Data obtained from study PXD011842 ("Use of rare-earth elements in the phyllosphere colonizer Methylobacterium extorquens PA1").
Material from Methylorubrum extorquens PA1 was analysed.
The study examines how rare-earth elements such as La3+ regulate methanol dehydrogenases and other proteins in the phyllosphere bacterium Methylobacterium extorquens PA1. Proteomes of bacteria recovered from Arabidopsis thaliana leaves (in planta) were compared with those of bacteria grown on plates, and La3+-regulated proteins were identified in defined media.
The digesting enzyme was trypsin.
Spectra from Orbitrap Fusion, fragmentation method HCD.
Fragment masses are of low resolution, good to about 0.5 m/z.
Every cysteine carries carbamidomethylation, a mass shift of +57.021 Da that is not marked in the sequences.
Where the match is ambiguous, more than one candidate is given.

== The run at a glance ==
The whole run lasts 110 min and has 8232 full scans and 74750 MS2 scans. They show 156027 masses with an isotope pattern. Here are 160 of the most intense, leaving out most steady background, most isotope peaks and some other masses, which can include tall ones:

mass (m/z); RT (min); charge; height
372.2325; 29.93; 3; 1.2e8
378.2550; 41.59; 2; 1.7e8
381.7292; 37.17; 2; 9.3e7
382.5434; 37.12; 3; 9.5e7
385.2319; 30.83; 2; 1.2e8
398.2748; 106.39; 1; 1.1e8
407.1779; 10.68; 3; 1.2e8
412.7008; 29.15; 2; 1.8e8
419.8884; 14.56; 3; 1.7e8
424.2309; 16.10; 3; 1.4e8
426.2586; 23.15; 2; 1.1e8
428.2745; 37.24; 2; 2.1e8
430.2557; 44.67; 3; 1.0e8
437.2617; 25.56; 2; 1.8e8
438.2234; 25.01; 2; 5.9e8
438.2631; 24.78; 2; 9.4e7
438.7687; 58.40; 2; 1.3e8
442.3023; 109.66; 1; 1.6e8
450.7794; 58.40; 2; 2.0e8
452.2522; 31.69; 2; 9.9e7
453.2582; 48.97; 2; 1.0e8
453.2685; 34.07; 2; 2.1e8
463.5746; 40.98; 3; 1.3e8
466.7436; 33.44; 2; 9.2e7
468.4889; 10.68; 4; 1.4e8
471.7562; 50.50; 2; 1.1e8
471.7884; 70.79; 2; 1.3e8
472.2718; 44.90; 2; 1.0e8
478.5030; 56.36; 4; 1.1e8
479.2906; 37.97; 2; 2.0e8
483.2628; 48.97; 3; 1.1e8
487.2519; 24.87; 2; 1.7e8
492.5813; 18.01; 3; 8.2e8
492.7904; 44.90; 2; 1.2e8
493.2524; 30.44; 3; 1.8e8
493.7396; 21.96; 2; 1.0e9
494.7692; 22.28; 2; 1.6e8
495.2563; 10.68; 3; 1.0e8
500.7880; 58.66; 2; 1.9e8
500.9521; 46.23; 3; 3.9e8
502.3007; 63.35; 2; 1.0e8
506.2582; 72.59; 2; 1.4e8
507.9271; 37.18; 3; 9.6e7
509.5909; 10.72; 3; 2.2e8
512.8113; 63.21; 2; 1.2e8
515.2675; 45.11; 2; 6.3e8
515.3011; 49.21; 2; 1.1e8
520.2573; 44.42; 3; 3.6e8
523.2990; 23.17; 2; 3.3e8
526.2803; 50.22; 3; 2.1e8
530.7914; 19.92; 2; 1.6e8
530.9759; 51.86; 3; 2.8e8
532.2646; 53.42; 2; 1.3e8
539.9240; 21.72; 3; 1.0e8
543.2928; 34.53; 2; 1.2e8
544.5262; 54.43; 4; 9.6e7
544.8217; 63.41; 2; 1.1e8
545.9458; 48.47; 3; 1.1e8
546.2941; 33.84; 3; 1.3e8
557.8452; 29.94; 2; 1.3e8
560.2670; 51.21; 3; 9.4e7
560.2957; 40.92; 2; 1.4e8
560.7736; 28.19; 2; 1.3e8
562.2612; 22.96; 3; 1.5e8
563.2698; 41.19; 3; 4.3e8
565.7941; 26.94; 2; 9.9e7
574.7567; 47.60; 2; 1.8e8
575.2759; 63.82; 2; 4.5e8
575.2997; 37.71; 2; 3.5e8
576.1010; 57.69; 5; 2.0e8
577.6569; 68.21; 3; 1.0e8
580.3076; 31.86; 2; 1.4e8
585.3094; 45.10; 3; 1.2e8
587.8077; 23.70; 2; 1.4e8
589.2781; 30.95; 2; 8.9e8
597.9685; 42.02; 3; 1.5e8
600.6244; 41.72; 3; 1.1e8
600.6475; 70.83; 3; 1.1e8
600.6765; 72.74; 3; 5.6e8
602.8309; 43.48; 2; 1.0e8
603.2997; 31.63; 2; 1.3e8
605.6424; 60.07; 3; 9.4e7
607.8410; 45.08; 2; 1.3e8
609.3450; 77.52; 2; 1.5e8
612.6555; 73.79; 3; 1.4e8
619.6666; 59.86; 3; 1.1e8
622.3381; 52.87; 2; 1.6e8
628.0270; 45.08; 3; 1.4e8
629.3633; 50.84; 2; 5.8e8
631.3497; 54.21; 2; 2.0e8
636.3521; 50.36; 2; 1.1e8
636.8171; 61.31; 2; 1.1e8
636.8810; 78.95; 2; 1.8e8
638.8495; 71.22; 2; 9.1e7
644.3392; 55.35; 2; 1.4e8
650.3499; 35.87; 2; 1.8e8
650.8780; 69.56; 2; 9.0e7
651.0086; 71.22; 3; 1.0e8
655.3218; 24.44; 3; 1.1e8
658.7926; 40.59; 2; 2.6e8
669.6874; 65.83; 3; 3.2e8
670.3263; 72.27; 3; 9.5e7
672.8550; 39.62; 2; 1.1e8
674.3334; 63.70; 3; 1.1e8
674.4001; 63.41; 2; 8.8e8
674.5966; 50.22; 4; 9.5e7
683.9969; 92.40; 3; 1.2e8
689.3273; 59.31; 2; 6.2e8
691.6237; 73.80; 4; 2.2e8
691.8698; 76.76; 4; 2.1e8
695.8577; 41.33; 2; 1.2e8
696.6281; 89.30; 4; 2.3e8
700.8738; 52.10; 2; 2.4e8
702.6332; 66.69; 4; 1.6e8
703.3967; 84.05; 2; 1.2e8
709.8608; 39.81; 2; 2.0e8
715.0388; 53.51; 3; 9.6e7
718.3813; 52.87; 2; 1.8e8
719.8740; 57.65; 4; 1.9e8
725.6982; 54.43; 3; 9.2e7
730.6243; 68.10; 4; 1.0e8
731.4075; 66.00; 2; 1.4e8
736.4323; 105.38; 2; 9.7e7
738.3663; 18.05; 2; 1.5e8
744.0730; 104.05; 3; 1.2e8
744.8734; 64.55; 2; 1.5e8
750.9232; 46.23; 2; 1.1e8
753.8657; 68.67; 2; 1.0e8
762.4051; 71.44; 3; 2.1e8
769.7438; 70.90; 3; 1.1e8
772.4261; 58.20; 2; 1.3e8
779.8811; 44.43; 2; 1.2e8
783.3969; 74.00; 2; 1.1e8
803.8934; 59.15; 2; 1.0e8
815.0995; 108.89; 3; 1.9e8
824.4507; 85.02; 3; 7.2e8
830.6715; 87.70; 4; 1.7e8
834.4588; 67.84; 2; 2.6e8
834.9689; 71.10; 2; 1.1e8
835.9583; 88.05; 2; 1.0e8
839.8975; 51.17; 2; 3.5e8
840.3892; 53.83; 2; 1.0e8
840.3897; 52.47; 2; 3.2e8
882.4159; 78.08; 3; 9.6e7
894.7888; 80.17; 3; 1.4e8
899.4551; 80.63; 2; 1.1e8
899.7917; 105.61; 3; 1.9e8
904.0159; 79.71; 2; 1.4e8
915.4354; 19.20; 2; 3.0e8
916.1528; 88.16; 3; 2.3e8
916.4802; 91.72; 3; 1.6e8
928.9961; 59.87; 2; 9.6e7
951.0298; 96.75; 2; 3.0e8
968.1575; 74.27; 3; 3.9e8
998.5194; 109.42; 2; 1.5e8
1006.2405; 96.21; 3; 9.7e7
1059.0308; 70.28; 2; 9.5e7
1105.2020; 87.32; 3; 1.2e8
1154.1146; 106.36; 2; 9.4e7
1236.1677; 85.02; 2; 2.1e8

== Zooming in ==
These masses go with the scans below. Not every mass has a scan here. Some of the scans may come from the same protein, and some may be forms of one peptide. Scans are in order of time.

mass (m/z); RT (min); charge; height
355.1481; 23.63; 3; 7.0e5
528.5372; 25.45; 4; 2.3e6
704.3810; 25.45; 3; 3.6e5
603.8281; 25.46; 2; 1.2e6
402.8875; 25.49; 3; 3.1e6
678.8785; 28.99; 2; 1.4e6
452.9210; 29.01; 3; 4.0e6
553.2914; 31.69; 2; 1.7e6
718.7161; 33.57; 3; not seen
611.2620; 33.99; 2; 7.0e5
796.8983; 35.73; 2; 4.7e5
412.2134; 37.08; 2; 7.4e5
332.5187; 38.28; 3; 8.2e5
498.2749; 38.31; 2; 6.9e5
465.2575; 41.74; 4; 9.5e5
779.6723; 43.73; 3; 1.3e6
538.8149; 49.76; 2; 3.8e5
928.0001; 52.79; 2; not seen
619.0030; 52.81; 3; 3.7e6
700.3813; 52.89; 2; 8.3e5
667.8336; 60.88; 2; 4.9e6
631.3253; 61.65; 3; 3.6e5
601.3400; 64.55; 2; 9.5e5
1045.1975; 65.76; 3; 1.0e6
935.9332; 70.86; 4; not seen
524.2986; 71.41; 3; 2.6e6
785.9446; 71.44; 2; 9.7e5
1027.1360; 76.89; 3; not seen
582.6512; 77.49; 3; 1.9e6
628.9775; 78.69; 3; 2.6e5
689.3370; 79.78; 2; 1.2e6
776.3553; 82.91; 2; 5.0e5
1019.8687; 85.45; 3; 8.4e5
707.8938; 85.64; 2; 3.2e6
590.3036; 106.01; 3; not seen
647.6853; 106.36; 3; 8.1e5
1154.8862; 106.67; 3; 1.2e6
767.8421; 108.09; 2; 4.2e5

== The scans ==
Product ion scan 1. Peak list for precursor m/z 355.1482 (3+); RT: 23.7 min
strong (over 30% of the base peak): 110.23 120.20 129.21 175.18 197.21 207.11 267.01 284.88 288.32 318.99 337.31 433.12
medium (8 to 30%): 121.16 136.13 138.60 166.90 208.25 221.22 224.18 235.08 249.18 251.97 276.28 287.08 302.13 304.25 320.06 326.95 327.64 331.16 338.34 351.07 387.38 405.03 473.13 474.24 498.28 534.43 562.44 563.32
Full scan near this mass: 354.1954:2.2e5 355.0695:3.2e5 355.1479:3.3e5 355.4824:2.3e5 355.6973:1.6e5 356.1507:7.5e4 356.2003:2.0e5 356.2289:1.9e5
ID: unidentified

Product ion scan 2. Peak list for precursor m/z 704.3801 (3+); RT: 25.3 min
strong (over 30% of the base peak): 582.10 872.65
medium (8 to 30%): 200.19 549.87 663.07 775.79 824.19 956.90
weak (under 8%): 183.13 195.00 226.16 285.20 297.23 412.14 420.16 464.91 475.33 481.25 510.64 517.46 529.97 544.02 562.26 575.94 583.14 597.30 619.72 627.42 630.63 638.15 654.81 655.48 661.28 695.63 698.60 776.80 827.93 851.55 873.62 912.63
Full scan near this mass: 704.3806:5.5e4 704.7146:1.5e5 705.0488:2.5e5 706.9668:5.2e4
ID: AQPAPPPQPAPGYARPSRPR [0.90]
Protein: SGNH hydrolase-type esterase domain-containing protein (TK0001_2453, A0A2N9ANZ5, Methylorubrum extorquens)
Peaks accounted for: 663.07 = y12++ | 775.79 = y14++ | 824.19 = y15++ | 549.87 = y15+++ | 872.65 = y16++ | 582.10 = y16+++ | 956.90 = y18++ | 200.19 = b2 | 297.23 = b3 | 562.26 = b6 | 183.13 = b2-NH3

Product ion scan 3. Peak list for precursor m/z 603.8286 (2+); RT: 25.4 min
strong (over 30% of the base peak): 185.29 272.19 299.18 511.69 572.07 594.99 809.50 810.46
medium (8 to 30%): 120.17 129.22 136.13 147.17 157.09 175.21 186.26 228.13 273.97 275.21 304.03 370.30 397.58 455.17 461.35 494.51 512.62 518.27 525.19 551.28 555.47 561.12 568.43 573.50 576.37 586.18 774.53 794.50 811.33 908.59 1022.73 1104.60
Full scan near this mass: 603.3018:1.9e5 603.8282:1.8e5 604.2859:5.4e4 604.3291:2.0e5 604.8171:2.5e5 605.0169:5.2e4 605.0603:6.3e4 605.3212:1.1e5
ID: ALNVGFSGGEKK [0.99]
Protein: Fe-S cluster assembly ATPase SufC (sufC, A0A1S1P444, Methylorubrum extorquens)
Peaks accounted for: 147.17 = y1 | 461.35 = y4 | 518.27 = y5 | 809.50 = y8 | 908.59 = y9 | 1022.73 = y10 | 511.69 = y10++ | 568.43 = y11++ | 185.29 = b2 | 299.18 = b3 | 129.22 = y1-H2O | 157.09 = a2 | 370.30 = a4 | 594.99 = prec-H2O++ | 120.17 = imm. F | 810.46 = y8 13C

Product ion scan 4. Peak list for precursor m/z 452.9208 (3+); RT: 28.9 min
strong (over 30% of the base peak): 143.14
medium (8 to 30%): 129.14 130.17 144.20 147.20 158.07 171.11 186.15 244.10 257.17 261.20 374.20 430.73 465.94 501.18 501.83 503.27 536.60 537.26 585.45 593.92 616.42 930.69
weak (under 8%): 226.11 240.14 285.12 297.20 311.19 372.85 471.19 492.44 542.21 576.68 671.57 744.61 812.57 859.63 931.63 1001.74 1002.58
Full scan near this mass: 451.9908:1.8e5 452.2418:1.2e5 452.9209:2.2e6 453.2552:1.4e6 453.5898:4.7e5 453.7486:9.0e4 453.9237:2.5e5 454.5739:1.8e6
ID: AVNAAADKLEINK [0.99]
Protein: Fe-S cluster assembly ATPase SufC (sufC, A0A1S1P444, Methylorubrum extorquens)
Peaks accounted for: 147.20 = y1 | 261.20 = y2 | 374.20 = y3 | 503.27 = y4 | 616.42 = y5 | 744.61 = y6 | 372.85 = y6++ | 859.63 = y7 | 430.73 = y7++ | 930.69 = y8 | 465.94 = y8++ | 311.19 = y8+++ | 1001.74 = y9 | 501.18 = y9++ | 537.26 = y10++ | 593.92 = y11++ | 171.11 = b2 | 285.12 = b3 | 129.14 = y1-H2O | 244.10 = y2-NH3 | 143.14 = a2 | 257.17 = a3 | 931.63 = y8 13C | 1002.58 = y9 13C

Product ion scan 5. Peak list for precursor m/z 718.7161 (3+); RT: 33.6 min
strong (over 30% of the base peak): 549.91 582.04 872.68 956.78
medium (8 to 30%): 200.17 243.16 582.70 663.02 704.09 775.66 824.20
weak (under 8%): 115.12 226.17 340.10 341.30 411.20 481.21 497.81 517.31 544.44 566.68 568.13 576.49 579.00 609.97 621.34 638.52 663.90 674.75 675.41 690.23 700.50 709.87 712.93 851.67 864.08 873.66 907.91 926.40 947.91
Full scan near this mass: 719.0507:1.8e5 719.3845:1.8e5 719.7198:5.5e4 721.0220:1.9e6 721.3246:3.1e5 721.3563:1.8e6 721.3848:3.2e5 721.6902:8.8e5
ID: [Carbamyl]-AQPAPPPQPAPGYARPSRPR [0.40]; alternatively something else [0.60]
Protein: SGNH hydrolase-type esterase domain-containing protein (TK0001_2453, A0A2N9ANZ5, Methylorubrum extorquens), if the peptide is right
Peaks accounted for: 579.00 = y10++ | 663.02 = y12++ | 775.66 = y14++ | 824.20 = y15++ | 549.91 = y15+++ | 872.68 = y16++ | 582.04 = y16+++ | 956.78 = y18++ | 115.12 = b1 | 243.16 = b2 | 340.10 = b3 | 411.20 = b4 | 226.17 = b2-NH3 | 712.93 = prec-H2O+++

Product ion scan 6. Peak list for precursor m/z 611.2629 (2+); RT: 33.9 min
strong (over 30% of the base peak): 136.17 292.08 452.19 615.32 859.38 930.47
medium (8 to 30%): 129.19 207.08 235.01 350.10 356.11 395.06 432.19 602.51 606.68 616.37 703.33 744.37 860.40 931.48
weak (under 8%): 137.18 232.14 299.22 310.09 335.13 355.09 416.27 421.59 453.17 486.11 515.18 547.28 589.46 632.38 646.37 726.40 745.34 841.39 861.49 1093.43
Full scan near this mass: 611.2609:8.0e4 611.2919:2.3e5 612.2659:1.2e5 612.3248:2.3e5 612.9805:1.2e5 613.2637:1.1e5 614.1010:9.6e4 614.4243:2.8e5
ID: GAYADEYGYGR [0.99]
Protein: SGNH hydrolase-type esterase domain-containing protein (TK0001_2453, A0A2N9ANZ5, Methylorubrum extorquens)
Peaks accounted for: 232.14 = y2 | 395.06 = y3 | 452.19 = y4 | 615.32 = y5 | 744.37 = y6 | 859.38 = y7 | 930.47 = y8 | 1093.43 = y9 | 547.28 = y9++ | 129.19 = b2 | 292.08 = b3 | 726.40 = y6-H2O | 841.39 = y7-H2O | 335.13 = a4 | 602.51 = prec-H2O++ | 136.17 = imm. Y | 453.17 = y4 13C | 616.37 = y5 13C | 745.34 = y6 13C | 860.40 = y7 13C | 931.48 = y8 13C

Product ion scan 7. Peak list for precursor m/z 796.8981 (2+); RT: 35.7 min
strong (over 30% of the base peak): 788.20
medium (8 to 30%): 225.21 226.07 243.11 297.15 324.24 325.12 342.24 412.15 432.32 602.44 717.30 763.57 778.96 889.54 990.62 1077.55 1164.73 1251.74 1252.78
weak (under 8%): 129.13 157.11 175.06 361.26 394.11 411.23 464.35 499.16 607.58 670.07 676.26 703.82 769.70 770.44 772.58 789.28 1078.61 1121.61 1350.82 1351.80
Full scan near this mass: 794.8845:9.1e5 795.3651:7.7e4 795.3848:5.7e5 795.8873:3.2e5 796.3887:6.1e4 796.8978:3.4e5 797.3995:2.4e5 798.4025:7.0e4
ID: QNVSSSTTADGIASVR [0.99]
Protein: LPS-assembly protein LptD (lptD, A0A1P8QQM9, Methylorubrum extorquens)
Peaks accounted for: 175.06 = y1 | 361.26 = y3 | 432.32 = y4 | 602.44 = y6 | 717.30 = y7 | 889.54 = y9 | 990.62 = y10 | 1077.55 = y11 | 1164.73 = y12 | 1251.74 = y13 | 1350.82 = y14 | 243.11 = b2 | 342.24 = b3 | 157.11 = y1-H2O | 770.44 = y8-H2O | 225.21 = b2-H2O | 226.07 = b2-NH3 | 324.24 = b3-H2O | 325.12 = b3-NH3 | 411.23 = b4-H2O | 412.15 = b4-NH3 | 499.16 = b5-NH3 | 788.20 = prec-H2O++ | 1078.61 = y11 13C | 1252.78 = y13 13C | 1351.80 = y14 13C

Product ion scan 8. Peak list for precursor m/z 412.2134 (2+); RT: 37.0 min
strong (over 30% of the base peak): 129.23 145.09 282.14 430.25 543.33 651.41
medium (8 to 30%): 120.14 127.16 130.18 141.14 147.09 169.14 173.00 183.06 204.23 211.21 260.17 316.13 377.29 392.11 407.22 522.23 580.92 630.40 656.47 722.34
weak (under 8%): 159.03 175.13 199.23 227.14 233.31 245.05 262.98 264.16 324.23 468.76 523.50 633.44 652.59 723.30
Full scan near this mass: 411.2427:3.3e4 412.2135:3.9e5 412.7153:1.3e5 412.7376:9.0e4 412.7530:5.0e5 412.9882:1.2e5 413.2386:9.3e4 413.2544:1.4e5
ID: TAEDFLK [0.99]
Protein: SGNH hydrolase-type esterase domain-containing protein (TK0001_2453, A0A2N9ANZ5, Methylorubrum extorquens)
Peaks accounted for: 147.09 = y1 | 260.17 = y2 | 407.22 = y3 | 522.23 = y4 | 651.41 = y5 | 722.34 = y6 | 173.00 = b2 | 633.44 = y5-H2O | 145.09 = a2 | 120.14 = imm. F | 652.59 = y5 13C | 723.30 = y6 13C

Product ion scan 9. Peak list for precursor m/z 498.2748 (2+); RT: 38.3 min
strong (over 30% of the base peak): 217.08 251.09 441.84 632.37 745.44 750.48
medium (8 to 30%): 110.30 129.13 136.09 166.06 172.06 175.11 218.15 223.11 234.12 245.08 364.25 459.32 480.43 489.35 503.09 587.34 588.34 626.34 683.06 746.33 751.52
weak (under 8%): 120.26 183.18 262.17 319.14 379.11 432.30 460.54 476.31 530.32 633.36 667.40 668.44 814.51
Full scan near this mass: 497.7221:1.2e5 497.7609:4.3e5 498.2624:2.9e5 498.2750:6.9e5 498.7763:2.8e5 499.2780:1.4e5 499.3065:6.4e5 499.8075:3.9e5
ID: IHLEAWAR [0.99]
Protein: Acyl-CoA thioesterase (BK022_23080, A0A1S1NVY9, Methylorubrum extorquens)
Peaks accounted for: 175.11 = y1 | 432.30 = y3 | 632.37 = y5 | 745.44 = y6 | 441.84 = y7++ | 251.09 = b2 | 364.25 = b3 | 750.48 = b6 | 234.12 = b2-NH3 | 476.31 = b4-NH3 | 223.11 = a2 | 489.35 = prec-H2O++ | 633.36 = y5 13C | 746.33 = y6 13C

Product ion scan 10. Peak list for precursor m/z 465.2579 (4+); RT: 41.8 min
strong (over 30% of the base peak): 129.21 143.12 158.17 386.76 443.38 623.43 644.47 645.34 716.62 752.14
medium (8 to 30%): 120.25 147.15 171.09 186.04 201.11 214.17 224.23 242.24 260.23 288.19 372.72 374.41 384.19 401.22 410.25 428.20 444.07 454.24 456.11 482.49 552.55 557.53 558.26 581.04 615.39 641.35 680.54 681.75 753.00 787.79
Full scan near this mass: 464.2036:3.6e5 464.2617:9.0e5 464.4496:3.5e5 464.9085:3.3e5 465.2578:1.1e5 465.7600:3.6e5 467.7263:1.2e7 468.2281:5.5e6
Compared with scan 4, this peptide measures about 501.26 Da heavier. Shared peaks include that scan's b2 and y1. Shifted by that mass, divided by the ion's charge: that scan's y6++ to 623.43 (y10++ here), y8++ to 716.62 (y12++ here), y9++ to 752.14 (y13++ here), y10++ to 787.79 (y14++ here).
ID: AVNAAADKLEINKEMLK [0.99]
Protein: Fe-S cluster assembly ATPase SufC (sufC, A0A1S1P444, Methylorubrum extorquens)
Peaks accounted for: 147.15 = y1 | 260.23 = y2 | 623.43 = y10++ | 716.62 = y12++ | 752.14 = y13++ | 787.79 = y14++ | 171.09 = b2 | 428.20 = b9++ | 129.21 = y1-H2O | 242.24 = y2-H2O | 143.12 = a2 | 410.25 = b5-NH3 or y10-H2O+++

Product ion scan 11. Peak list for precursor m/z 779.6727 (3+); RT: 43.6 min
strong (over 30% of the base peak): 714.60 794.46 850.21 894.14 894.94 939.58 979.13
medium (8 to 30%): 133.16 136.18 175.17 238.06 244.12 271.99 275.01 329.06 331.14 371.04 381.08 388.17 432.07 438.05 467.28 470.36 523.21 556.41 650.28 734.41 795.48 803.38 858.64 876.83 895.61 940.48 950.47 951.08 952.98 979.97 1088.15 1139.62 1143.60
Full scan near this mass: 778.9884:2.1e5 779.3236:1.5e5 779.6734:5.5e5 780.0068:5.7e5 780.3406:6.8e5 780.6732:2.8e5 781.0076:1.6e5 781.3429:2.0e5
ID: YGCGIAQCGACTVHMDGQPVR [0.99]
Protein: (2Fe-2S)-binding protein (KEC54_04565, A0AAX3WJJ8, Methylorubrum extorquens)
Peaks accounted for: 175.17 = y1 | 556.41 = y5 | 939.58 = y8 | 470.36 = y8++ | 1139.62 = y10 | 714.60 = y13++ | 794.46 = y14++ | 858.64 = y15++ | 894.14 = y16++ | 979.13 = y18++ | 381.08 = b3 | 438.05 = b4 | 523.21 = a5 | 650.28 = b12++ or y11++ | 950.47 = y17++ or b9-NH3 | 136.18 = imm. Y | 940.48 = y8 13C

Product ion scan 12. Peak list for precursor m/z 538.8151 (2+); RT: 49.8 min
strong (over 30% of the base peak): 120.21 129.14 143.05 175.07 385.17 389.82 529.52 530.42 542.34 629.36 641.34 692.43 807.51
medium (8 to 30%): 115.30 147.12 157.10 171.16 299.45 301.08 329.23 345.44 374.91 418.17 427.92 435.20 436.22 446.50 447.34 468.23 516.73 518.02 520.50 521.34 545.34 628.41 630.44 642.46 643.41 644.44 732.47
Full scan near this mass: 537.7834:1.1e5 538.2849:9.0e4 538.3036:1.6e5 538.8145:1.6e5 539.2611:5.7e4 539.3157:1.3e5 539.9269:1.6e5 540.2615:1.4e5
ID: RLDFTVIGR [0.99]
Protein: Adenylate/guanylate cyclase domain-containing protein (BK022_22745, A0A1S1P100, Methylorubrum extorquens)
Peaks accounted for: 175.07 = y1 | 345.44 = y3 | 545.34 = y5 | 692.43 = y6 | 807.51 = y7 | 385.17 = b3 | 732.47 = b6 | 157.10 = y1-H2O | 129.14 = a1 | 529.52 = prec-H2O++ | 120.21 = imm. F

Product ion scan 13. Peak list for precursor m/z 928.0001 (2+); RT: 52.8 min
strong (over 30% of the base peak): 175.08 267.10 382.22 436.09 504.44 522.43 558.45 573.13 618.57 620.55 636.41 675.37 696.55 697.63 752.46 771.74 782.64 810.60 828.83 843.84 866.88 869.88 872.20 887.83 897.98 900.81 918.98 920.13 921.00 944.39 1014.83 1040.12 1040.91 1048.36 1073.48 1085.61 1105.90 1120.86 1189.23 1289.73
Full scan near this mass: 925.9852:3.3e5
ID: LGPLSVEIQDKDSAVGAR [0.60]; alternatively something else [0.40]
Protein: Uncharacterized protein (BK022_08050, A0A1S1P745, Methylorubrum extorquens), if the peptide is right
Peaks accounted for: 175.08 = y1 | 675.37 = y7 | 696.55 = b7 | 918.98 = prec-H2O++

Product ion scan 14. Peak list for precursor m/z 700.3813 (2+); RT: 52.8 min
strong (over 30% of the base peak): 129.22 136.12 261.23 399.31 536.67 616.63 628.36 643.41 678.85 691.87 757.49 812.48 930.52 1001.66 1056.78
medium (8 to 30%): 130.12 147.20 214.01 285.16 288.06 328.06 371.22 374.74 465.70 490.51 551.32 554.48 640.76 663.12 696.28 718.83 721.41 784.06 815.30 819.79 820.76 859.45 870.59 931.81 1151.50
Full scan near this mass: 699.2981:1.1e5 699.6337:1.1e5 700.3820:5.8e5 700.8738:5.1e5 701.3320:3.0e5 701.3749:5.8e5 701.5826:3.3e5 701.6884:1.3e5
Compared with scan 4, the neutral mass is about 43.01 Da heavier. Shared peaks include that scan's y1, y2, y5, y7, y8, y8++ and y9. Shifted by that mass: scan 4's b2 to 214.01, b3 to 328.06.
ID: [Carbamyl]-AVNAAADKLEINK [0.85]; alternatively something else [0.15]
Protein: Fe-S cluster assembly ATPase SufC (sufC, A0A1S1P444, Methylorubrum extorquens)
Peaks accounted for: 147.20 = y1 | 261.23 = y2 | 616.63 = y5 | 859.45 = y7 | 930.52 = y8 | 465.70 = y8++ | 1001.66 = y9 | 643.41 = y12++ | 214.01 = b2 | 328.06 = b3 | 399.31 = b4 | 129.22 = y1-H2O | 371.22 = a4 | 691.87 = prec-H2O++

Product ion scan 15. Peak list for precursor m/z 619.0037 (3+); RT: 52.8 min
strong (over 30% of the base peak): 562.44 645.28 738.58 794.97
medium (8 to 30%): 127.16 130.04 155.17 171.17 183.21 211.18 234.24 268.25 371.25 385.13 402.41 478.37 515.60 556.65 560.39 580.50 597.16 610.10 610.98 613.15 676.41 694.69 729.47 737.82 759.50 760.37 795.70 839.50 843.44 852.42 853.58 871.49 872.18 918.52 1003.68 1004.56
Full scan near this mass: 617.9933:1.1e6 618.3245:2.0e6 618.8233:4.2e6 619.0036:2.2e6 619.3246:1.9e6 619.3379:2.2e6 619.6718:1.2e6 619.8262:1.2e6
ID: LGPLSVEIQDKDSAVGAR [0.99]
Protein: Uncharacterized protein (BK022_08050, A0A1S1P745, Methylorubrum extorquens)
Peaks accounted for: 560.39 = y6 | 918.52 = y9 | 580.50 = y11++ | 645.28 = y12++ | 694.69 = y13++ | 737.82 = y14++ | 843.44 = y16++ | 562.44 = y16+++ | 871.49 = y17++ | 171.17 = b2 | 268.25 = b3 | 385.13 = y4-NH3 | 402.41 = y4 or y8++ | 613.15 = prec-H2O+++

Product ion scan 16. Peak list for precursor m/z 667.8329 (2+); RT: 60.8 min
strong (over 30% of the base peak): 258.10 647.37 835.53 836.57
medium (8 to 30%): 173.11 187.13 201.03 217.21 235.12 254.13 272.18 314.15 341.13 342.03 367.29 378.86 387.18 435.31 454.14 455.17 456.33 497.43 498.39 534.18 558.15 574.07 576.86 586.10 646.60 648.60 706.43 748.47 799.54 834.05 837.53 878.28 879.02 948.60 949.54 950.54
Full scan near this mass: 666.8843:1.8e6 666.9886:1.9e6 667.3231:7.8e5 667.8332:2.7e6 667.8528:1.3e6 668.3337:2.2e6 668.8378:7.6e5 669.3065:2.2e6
ID: GEAELSTPDFIR [0.99]
Protein: Fe-S cluster assembly ATPase SufC (sufC, A0A1S1P444, Methylorubrum extorquens)
Peaks accounted for: 435.31 = y3 | 647.37 = y5 | 748.47 = y6 | 835.53 = y7 | 948.60 = y8 | 187.13 = b2 | 258.10 = b3 | 387.18 = b4 | 836.57 = y7 13C | 949.54 = y8 13C

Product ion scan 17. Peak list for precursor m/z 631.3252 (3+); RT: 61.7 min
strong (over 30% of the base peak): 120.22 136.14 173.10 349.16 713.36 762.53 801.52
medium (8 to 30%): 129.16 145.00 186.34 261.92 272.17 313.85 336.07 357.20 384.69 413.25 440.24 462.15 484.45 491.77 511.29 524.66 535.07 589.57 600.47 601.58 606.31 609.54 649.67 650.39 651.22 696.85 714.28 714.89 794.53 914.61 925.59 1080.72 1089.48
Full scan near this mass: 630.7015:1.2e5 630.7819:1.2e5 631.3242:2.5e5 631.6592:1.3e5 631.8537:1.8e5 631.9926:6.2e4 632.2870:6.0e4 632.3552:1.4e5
ID: FSGAHDPLAALVLCGAHR [0.90]
Protein: 8-oxoguanine deaminase (KEC54_16810, A0AAX3WC25, Methylorubrum extorquens)
Peaks accounted for: 440.24 = y4 | 600.47 = y5 | 713.36 = y6 | 925.59 = y8 | 696.85 = y13++ | 413.25 = b8++ | 484.45 = b10++ | 1080.72 = b11 | 794.53 = y7-H2O | 120.22 = imm. F | 714.28 = y6 13C

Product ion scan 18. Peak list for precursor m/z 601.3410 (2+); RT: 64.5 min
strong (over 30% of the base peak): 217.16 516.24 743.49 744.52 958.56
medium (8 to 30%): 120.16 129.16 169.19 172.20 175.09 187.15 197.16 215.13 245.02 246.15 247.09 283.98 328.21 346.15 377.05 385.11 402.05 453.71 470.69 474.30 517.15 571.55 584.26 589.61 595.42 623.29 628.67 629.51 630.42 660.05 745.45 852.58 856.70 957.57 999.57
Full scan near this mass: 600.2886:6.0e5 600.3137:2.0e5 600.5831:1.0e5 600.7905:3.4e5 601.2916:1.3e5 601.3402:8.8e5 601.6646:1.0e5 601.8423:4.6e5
ID: MLTLNLNGVAR [0.99]
Protein: (2Fe-2S)-binding protein (KEC54_04565, A0AAX3WJJ8, Methylorubrum extorquens)
Peaks accounted for: 175.09 = y1 | 402.05 = y4 | 516.24 = y5 | 629.51 = y6 | 743.49 = y7 | 856.70 = y8 | 957.57 = y9 | 245.02 = b2 | 346.15 = b3 | 217.16 = a2 | 328.21 = b3-H2O or y3-NH3

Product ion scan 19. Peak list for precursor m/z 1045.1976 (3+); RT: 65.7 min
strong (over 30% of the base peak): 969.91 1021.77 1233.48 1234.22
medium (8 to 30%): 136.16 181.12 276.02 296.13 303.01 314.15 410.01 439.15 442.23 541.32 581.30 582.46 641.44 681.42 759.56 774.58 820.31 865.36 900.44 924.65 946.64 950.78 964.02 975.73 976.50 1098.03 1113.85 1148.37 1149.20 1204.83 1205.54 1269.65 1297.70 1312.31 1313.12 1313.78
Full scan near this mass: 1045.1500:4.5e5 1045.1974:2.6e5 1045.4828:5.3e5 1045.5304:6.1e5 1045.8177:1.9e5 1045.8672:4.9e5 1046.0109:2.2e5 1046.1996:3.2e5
ID: GGLPSEQPAAAIAATPGEGGAGLGVDDTAAIDRK [0.90]
Protein: SGNH hydrolase-type esterase domain-containing protein (TK0001_2453, A0A2N9ANZ5, Methylorubrum extorquens)
Peaks accounted for: 303.01 = y2 | 774.58 = y7 | 900.44 = y19++ | 950.78 = y20++ | 1021.77 = y22++ | 681.42 = y22+++ | 1113.85 = y24++ | 1149.20 = y25++ | 1233.48 = y27++ | 865.36 = y28+++ | 969.91 = y31+++ | 541.32 = b6 | 582.46 = b13++ | 820.31 = b9-NH3

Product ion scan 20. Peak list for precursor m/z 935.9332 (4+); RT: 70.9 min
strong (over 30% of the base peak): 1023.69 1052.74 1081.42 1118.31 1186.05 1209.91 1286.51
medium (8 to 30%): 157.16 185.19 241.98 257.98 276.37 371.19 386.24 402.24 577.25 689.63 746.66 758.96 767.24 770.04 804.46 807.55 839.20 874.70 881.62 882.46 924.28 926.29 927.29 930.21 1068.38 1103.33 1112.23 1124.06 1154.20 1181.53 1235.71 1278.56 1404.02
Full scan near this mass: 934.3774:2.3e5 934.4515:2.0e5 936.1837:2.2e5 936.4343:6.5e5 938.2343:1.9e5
ID: IAGEQSSFDYATYTACEPCKDHPETPPLWQIK as its M+1 isotope [0.90]
Protein: LPS-assembly protein LptD (lptD, A0A1P8QQM9, Methylorubrum extorquens)
Peaks accounted for: 881.62 = y7 | 1068.38 = y17++ | 1103.33 = y18++ | 1154.20 = y19++ | 770.04 = y19+++ | 1235.71 = y20++ | 1286.51 = y21++ | 1124.06 = y28+++ | 1186.05 = y30+++ | 1209.91 = y31+++ | 185.19 = b2 | 241.98 = b3 | 371.19 = b4 | 1118.31 = b29+++ | 157.16 = a2 | 1081.42 = y27+++ or b10-NH3 | 882.46 = y7 13C

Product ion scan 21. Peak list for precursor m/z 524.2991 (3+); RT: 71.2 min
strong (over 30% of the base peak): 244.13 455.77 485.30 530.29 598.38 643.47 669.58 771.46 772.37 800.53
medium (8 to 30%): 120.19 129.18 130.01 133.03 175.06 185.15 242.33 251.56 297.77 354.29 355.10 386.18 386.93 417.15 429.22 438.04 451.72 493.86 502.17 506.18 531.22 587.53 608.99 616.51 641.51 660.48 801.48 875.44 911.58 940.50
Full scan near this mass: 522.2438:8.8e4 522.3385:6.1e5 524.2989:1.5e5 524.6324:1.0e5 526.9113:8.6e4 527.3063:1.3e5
ID: RMEILQMALLQPK [0.99]
Protein: Fe-S cluster assembly ATPase SufC (sufC, A0A1S1P444, Methylorubrum extorquens)
Peaks accounted for: 244.13 = y2 | 485.30 = y4 | 598.38 = y5 | 669.58 = y6 | 800.53 = y7 | 417.15 = b3 | 530.29 = b4 | 643.47 = b5 | 771.46 = b6 | 386.18 = b6++ | 451.72 = b7++ | 354.29 = y3-H2O | 911.58 = y8-NH3 | 129.18 = a1 | 531.22 = b4 13C | 772.37 = b6 13C | 801.48 = y7 13C

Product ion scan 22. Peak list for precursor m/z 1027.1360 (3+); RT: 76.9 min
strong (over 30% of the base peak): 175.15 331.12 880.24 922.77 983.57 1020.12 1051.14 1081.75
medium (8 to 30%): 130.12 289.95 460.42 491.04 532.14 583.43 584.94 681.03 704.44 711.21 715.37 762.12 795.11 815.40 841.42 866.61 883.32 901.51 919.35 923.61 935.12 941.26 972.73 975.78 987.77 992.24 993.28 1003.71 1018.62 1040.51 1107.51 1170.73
ID: TCELEAAGSPVGLGVDGSASNDSSNLMEGVR [0.90]
Protein: 8-oxoguanine deaminase (KEC54_16810, A0AAX3WC25, Methylorubrum extorquens)
Peaks accounted for: 175.15 = y1 | 331.12 = y3 | 704.44 = y6 | 992.24 = y9 | 1107.51 = y10 | 919.35 = b9 | 901.51 = b9-H2O | 460.42 = y4 or b9++

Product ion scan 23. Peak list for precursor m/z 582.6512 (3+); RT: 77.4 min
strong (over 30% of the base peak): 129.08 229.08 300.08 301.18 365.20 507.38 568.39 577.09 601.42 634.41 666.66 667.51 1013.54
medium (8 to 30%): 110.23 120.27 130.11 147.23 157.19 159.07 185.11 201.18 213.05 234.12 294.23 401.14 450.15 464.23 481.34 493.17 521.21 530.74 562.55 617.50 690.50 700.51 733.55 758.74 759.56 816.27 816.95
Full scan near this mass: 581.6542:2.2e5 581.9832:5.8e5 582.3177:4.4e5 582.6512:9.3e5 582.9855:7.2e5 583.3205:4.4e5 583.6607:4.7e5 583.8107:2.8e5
ID: [Carbamyl]-LLNHIVPDTVHVMSK [0.75]; alternatively something else [0.25]
Protein: Fe-S cluster assembly ATPase SufC (sufC, A0A1S1P444, Methylorubrum extorquens), if the peptide is right
Peaks accounted for: 147.23 = y1 | 234.12 = y2 | 365.20 = y3 | 464.23 = y4 | 601.42 = y5 | 700.51 = y6 | 401.14 = y7++ | 1013.54 = y9 | 507.38 = y9++ | 493.17 = y13+++ | 530.74 = y14+++ | 157.19 = b1 | 521.21 = b4 | 634.41 = b5 | 733.55 = b6 | 129.08 = a1 or y1-H2O | 110.23 = imm. H

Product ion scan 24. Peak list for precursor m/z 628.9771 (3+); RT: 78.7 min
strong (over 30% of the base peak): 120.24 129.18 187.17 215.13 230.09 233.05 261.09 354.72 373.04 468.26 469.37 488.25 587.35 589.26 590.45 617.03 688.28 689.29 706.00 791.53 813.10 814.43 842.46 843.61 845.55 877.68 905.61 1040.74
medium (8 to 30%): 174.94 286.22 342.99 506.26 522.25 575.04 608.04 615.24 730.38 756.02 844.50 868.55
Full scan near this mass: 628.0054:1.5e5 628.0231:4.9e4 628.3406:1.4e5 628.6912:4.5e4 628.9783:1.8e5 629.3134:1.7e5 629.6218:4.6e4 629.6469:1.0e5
ID: MELTDDFKNGFVEALR [0.99]
Protein: LPS-assembly protein LptD (lptD, A0A1P8QQM9, Methylorubrum extorquens)
Peaks accounted for: 174.94 = y1 | 488.25 = y4 | 587.35 = y5 | 791.53 = y7 | 905.61 = y8 | 706.00 = y12++ | 813.10 = y14++ | 877.68 = y15++ | 261.09 = b2 | 868.55 = y15-H2O++ | 233.05 = a2 | 120.24 = imm. F

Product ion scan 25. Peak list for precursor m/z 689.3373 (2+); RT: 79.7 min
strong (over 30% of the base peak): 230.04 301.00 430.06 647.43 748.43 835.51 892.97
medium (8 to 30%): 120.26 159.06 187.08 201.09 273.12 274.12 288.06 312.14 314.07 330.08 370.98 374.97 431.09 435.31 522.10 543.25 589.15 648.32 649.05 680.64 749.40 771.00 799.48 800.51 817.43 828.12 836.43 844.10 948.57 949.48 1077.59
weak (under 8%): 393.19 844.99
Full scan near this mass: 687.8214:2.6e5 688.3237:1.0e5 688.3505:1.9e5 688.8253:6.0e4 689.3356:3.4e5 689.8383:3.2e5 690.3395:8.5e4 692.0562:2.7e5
Against scan 16, the neutral mass is about 43.01 Da heavier. The peaks in common include that scan's y3, y5, y6, y7 and y8. Moved by the same mass: scan 16's b2 to 230.04, b3 to 301.00, b4 to 430.06.
ID: [Carbamyl]-GEAELSTPDFIR [0.90]
Protein: Fe-S cluster assembly ATPase SufC (sufC, A0A1S1P444, Methylorubrum extorquens)
Peaks accounted for: 435.31 = y3 | 647.43 = y5 | 748.43 = y6 | 374.97 = y6++ | 835.51 = y7 | 948.57 = y8 | 1077.59 = y9 | 230.04 = b2 | 301.00 = b3 | 430.06 = b4 | 543.25 = b5 | 817.43 = y7-H2O | 273.12 = a3 | 680.64 = prec-H2O++ | 120.26 = imm. F | 431.09 = b4 13C | 648.32 = y5 13C | 749.40 = y6 13C | 836.43 = y7 13C | 949.48 = y8 13C

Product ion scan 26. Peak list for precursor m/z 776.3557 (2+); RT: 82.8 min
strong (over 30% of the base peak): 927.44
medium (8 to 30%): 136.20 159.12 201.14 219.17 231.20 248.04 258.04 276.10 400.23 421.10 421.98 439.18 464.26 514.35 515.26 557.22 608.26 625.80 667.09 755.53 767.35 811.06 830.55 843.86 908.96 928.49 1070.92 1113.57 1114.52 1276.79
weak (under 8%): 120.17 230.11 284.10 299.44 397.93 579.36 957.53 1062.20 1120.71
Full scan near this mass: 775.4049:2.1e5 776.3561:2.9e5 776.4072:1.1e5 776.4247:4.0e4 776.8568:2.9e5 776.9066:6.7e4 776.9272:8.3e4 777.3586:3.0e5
ID: QFYWPWEDQPR [0.99]
Protein: SGNH hydrolase-type esterase domain-containing protein (TK0001_2453, A0A2N9ANZ5, Methylorubrum extorquens)
Peaks accounted for: 400.23 = y3 | 515.26 = y4 | 830.55 = y6 | 927.44 = y7 | 464.26 = y7++ | 1113.57 = y8 | 557.22 = y8++ | 276.10 = b2 | 439.18 = b3 | 258.04 = b2-H2O | 421.10 = b3-H2O | 608.26 = b4-NH3 | 248.04 = a2 | 767.35 = prec-H2O++ | 120.17 = imm. F | 136.20 = imm. Y | 159.12 = imm. W | 928.49 = y7 13C | 1114.52 = y8 13C

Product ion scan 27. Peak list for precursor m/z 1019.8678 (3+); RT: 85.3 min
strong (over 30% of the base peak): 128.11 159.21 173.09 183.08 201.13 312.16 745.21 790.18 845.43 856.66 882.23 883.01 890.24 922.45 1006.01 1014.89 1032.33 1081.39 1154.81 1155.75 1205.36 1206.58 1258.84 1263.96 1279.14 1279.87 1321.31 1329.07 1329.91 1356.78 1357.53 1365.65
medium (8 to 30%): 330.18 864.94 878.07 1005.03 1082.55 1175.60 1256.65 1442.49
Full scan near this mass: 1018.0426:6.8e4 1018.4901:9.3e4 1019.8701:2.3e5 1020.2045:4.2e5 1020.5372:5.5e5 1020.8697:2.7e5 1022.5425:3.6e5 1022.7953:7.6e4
ID: VTEATFTFVAIDEVGRPRPIPVEGEVASA [0.90]
Protein: Acyl-CoA thioesterase (BK022_23080, A0A1S1NVY9, Methylorubrum extorquens)
Peaks accounted for: 882.23 = y17++ | 1081.39 = y21++ | 1154.81 = y22++ | 1205.36 = y23++ | 1279.14 = y24++ | 1329.07 = y25++ | 201.13 = b2 | 330.18 = b3 | 183.08 = b2-H2O | 312.16 = b3-H2O | 173.09 = a2

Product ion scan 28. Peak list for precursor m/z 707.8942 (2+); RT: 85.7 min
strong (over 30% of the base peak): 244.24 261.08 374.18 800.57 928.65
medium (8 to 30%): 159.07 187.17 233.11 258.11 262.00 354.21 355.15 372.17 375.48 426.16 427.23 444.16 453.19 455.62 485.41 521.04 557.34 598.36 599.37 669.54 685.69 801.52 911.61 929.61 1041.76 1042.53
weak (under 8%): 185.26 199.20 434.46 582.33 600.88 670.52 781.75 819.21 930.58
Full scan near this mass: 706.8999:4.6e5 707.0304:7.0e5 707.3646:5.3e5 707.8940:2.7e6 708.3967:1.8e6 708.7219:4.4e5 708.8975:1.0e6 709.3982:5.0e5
Relative to scan 21, this peptide measures about 156.10 Da lighter. Recurring here: scan 21's y2, y4, y6 and y7. Shifted by that mass: that scan's b3 to 261.08 (b2 here), b4 to 374.18 (b3 here).
ID: MEILQMALLQPK [0.99]
Protein: Fe-S cluster assembly ATPase SufC (sufC, A0A1S1P444, Methylorubrum extorquens)
Peaks accounted for: 244.24 = y2 | 372.17 = y3 | 485.41 = y4 | 669.54 = y6 | 800.57 = y7 | 928.65 = y8 | 1041.76 = y9 | 261.08 = b2 | 374.18 = b3 | 354.21 = y3-H2O | 911.61 = y8-NH3 | 233.11 = a2 | 598.36 = b5-NH3 or y5 | 670.52 = y6 13C | 801.52 = y7 13C | 929.61 = y8 13C

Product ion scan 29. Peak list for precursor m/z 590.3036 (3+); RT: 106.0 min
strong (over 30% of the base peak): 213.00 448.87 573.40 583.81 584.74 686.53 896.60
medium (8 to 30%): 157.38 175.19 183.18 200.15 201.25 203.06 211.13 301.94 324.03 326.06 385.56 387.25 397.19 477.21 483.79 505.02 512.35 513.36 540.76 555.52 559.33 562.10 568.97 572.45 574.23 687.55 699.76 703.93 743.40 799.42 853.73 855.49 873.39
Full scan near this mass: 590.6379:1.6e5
ID: EVDADPDMPLLWVIR [0.90]
Protein: (2Fe-2S)-binding protein (KEC54_04565, A0AAX3WJJ8, Methylorubrum extorquens)
Peaks accounted for: 175.19 = y1 | 573.40 = y4 | 686.53 = y5 | 799.42 = y6 | 896.60 = y7 | 448.87 = y7++ | 873.39 = b8 | 211.13 = b2-H2O | 397.19 = b4-H2O | 201.25 = a2 | 387.25 = y3 or a4 | 574.23 = y4 13C | 687.55 = y5 13C

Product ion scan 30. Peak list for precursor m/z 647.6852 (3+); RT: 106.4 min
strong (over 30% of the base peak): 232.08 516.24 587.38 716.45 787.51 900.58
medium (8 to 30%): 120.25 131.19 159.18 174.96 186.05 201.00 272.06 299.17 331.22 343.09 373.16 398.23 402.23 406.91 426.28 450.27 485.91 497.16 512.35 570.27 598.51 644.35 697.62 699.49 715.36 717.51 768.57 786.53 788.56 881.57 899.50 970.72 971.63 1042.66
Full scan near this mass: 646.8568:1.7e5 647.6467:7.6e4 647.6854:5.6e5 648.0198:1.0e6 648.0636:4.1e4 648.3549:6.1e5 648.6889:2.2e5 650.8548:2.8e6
ID: SALTAAEAALAALAEANAVGR [0.99]
Protein: Adenylate/guanylate cyclase domain-containing protein (BK022_22745, A0A1S1P100, Methylorubrum extorquens)
Peaks accounted for: 174.96 = y1 | 232.08 = y2 | 331.22 = y3 | 402.23 = y4 | 516.24 = y5 | 587.38 = y6 | 716.45 = y7 | 787.51 = y8 | 900.58 = y9 | 971.63 = y10 | 1042.66 = y11 | 159.18 = b2 | 272.06 = b3 | 373.16 = b4 | 644.35 = b7 | 715.36 = b8 | 786.53 = b9 | 899.50 = b10 | 450.27 = b10++ | 970.72 = b11 | 485.91 = b11++ | 699.49 = y7-NH3 | 426.28 = b5-H2O | 768.57 = b9-H2O | 881.57 = b10-H2O | 512.35 = b12-H2O++ | 131.19 = a2 | 717.51 = y7 13C | 788.56 = y8 13C

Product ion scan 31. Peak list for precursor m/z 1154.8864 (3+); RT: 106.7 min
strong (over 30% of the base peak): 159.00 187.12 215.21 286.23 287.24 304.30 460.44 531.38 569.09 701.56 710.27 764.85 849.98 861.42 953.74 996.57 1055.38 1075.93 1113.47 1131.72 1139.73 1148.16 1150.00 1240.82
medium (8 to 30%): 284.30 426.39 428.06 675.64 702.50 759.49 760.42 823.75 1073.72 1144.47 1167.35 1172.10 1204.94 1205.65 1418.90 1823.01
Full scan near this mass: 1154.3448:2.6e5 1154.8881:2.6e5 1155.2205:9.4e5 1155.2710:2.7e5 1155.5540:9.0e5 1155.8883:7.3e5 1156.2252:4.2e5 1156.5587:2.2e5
ID: TIAMPADTNANGDIFGGWVLSQMDQAGGIAGVER [0.60]; alternatively something else [0.40]
Protein: Acyl-CoA thioesterase (BK022_23080, A0A1S1NVY9, Methylorubrum extorquens), if the peptide is right
Peaks accounted for: 304.30 = y2 | 460.44 = y4 | 531.38 = y5 | 701.56 = y7 | 1418.90 = y14 | 215.21 = b2 | 286.23 = b3 | 823.75 = b17++ | 187.12 = a2 | 159.00 = imm. W | 702.50 = y7 13C

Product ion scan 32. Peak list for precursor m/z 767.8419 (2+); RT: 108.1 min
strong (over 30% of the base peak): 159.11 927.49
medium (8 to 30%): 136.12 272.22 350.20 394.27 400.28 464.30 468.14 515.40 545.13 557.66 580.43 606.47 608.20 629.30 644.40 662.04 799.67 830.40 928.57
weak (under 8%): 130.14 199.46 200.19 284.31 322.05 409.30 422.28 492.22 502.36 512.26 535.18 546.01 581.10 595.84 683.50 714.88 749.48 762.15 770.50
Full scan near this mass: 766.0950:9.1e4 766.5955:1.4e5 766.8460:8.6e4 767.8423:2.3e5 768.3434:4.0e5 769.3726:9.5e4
Compared with scan 26, this peptide measures about 17.03 Da lighter. The peaks in common include that scan's y3, y4, y6, y7 and y7++. Moved by the same mass: that scan's b3 to 422.28.
ID: [Gln->pyro-Glu]-QFYWPWEDQPR [0.99]
Protein: SGNH hydrolase-type esterase domain-containing protein (TK0001_2453, A0A2N9ANZ5, Methylorubrum extorquens)
Peaks accounted for: 272.22 = y2 | 400.28 = y3 | 515.40 = y4 | 644.40 = y5 | 830.40 = y6 | 927.49 = y7 | 464.30 = y7++ | 422.28 = b3 | 608.20 = b4 | 394.27 = a3 | 136.12 = imm. Y | 159.11 = imm. W | 928.57 = y7 13C

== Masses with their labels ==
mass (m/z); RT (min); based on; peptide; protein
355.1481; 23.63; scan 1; unknown; -
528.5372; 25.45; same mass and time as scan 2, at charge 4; AQPAPPPQPAPGYARPSRPR; SGNH hydrolase-type esterase domain-containing protein (A0A2N9ANZ5)
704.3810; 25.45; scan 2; AQPAPPPQPAPGYARPSRPR; SGNH hydrolase-type esterase domain-containing protein (A0A2N9ANZ5)
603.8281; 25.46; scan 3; ALNVGFSGGEKK; sufC
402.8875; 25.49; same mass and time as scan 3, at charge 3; ALNVGFSGGEKK; sufC
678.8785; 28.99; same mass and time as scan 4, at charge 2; AVNAAADKLEINK; sufC
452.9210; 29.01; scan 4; AVNAAADKLEINK; sufC
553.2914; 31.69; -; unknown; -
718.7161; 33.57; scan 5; [Carbamyl]-AQPAPPPQPAPGYARPSRPR (only a guess); SGNH hydrolase-type esterase domain-containing protein (A0A2N9ANZ5), if the peptide is right
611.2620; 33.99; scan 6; GAYADEYGYGR; SGNH hydrolase-type esterase domain-containing protein (A0A2N9ANZ5)
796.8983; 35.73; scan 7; QNVSSSTTADGIASVR; lptD
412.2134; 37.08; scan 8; TAEDFLK; SGNH hydrolase-type esterase domain-containing protein (A0A2N9ANZ5)
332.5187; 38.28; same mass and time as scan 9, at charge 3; IHLEAWAR; Acyl-CoA thioesterase (A0A1S1NVY9)
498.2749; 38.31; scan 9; IHLEAWAR; Acyl-CoA thioesterase (A0A1S1NVY9)
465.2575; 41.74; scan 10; AVNAAADKLEINKEMLK; sufC
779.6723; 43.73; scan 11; YGCGIAQCGACTVHMDGQPVR; (2Fe-2S)-binding protein (A0AAX3WJJ8)
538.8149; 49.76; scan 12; RLDFTVIGR; Adenylate/guanylate cyclase domain-containing protein (A0A1S1P100)
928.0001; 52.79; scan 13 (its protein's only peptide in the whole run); LGPLSVEIQDKDSAVGAR (uncertain); Uncharacterized protein (A0A1S1P745), if the peptide is right (rests on one peptide)
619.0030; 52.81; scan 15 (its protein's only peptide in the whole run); LGPLSVEIQDKDSAVGAR; Uncharacterized protein (A0A1S1P745) (rests on one peptide)
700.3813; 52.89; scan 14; [Carbamyl]-AVNAAADKLEINK; sufC
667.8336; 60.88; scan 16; GEAELSTPDFIR; sufC
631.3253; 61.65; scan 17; FSGAHDPLAALVLCGAHR; 8-oxoguanine deaminase (A0AAX3WC25)
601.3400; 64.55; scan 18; MLTLNLNGVAR; (2Fe-2S)-binding protein (A0AAX3WJJ8)
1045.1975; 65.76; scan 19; GGLPSEQPAAAIAATPGEGGAGLGVDDTAAIDRK; SGNH hydrolase-type esterase domain-containing protein (A0A2N9ANZ5)
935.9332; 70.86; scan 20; IAGEQSSFDYATYTACEPCKDHPETPPLWQIK as its M+1 isotope; lptD
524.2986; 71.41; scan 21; RMEILQMALLQPK; sufC
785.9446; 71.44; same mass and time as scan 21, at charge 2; RMEILQMALLQPK; sufC
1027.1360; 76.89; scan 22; TCELEAAGSPVGLGVDGSASNDSSNLMEGVR; 8-oxoguanine deaminase (A0AAX3WC25)
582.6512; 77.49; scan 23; [Carbamyl]-LLNHIVPDTVHVMSK (uncertain); sufC, if the peptide is right
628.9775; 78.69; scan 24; MELTDDFKNGFVEALR; lptD
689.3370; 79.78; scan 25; [Carbamyl]-GEAELSTPDFIR; sufC
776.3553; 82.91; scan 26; QFYWPWEDQPR; SGNH hydrolase-type esterase domain-containing protein (A0A2N9ANZ5)
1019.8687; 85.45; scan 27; VTEATFTFVAIDEVGRPRPIPVEGEVASA; Acyl-CoA thioesterase (A0A1S1NVY9)
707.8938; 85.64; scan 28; MEILQMALLQPK; sufC
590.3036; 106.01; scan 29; EVDADPDMPLLWVIR; (2Fe-2S)-binding protein (A0AAX3WJJ8)
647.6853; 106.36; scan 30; SALTAAEAALAALAEANAVGR; Adenylate/guanylate cyclase domain-containing protein (A0A1S1P100)
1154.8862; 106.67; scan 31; TIAMPADTNANGDIFGGWVLSQMDQAGGIAGVER (uncertain); Acyl-CoA thioesterase (A0A1S1NVY9), if the peptide is right
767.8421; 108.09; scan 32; [Gln->pyro-Glu]-QFYWPWEDQPR; SGNH hydrolase-type esterase domain-containing protein (A0A2N9ANZ5)

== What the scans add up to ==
- Scans 2, 6, 8, 19, 26 and 32: 5 peptides of SGNH hydrolase-type esterase domain-containing protein (TK0001_2453, A0A2N9ANZ5, Methylorubrum extorquens). These scans cover residues 66-76, 91-121, 218-224 and 375-408 of its 487 residues. Scan 5 may belong here too.
- Scans 3, 4, 10, 14, 16, 21, 25 and 28: 6 peptides of Fe-S cluster assembly ATPase SufC (sufC, A0A1S1P444, Methylorubrum extorquens). These scans cover residues 111-139 and 141-165 of its 250 residues. Scan 23 may belong here too.
- Scans 7, 20 and 24: 3 peptides of LPS-assembly protein LptD (lptD, A0A1P8QQM9, Methylorubrum extorquens). These scans cover residues 129-144, 168-199 and 861-876 of its 876 residues.
- Scans 9 and 27: 2 peptides of Acyl-CoA thioesterase (BK022_23080, A0A1S1NVY9, Methylorubrum extorquens). These scans cover residues 94-101 and 111-139 of its 139 residues. Scan 31 may belong here too.
- Scans 11, 18 and 29: 3 peptides of (2Fe-2S)-binding protein (KEC54_04565, A0AAX3WJJ8, Methylorubrum extorquens). These scans cover residues 1-26 and 36-56 of its 151 residues.
- Scans 12 and 30: 2 peptides of Adenylate/guanylate cyclase domain-containing protein (BK022_22745, A0A1S1P100, Methylorubrum extorquens). These scans cover residues 302-322 and 351-359 of its 424 residues.
- Scans 17 and 22: 2 peptides of 8-oxoguanine deaminase (KEC54_16810, A0AAX3WC25, Methylorubrum extorquens). These scans cover residues 309-339 and 397-414 of its 454 residues.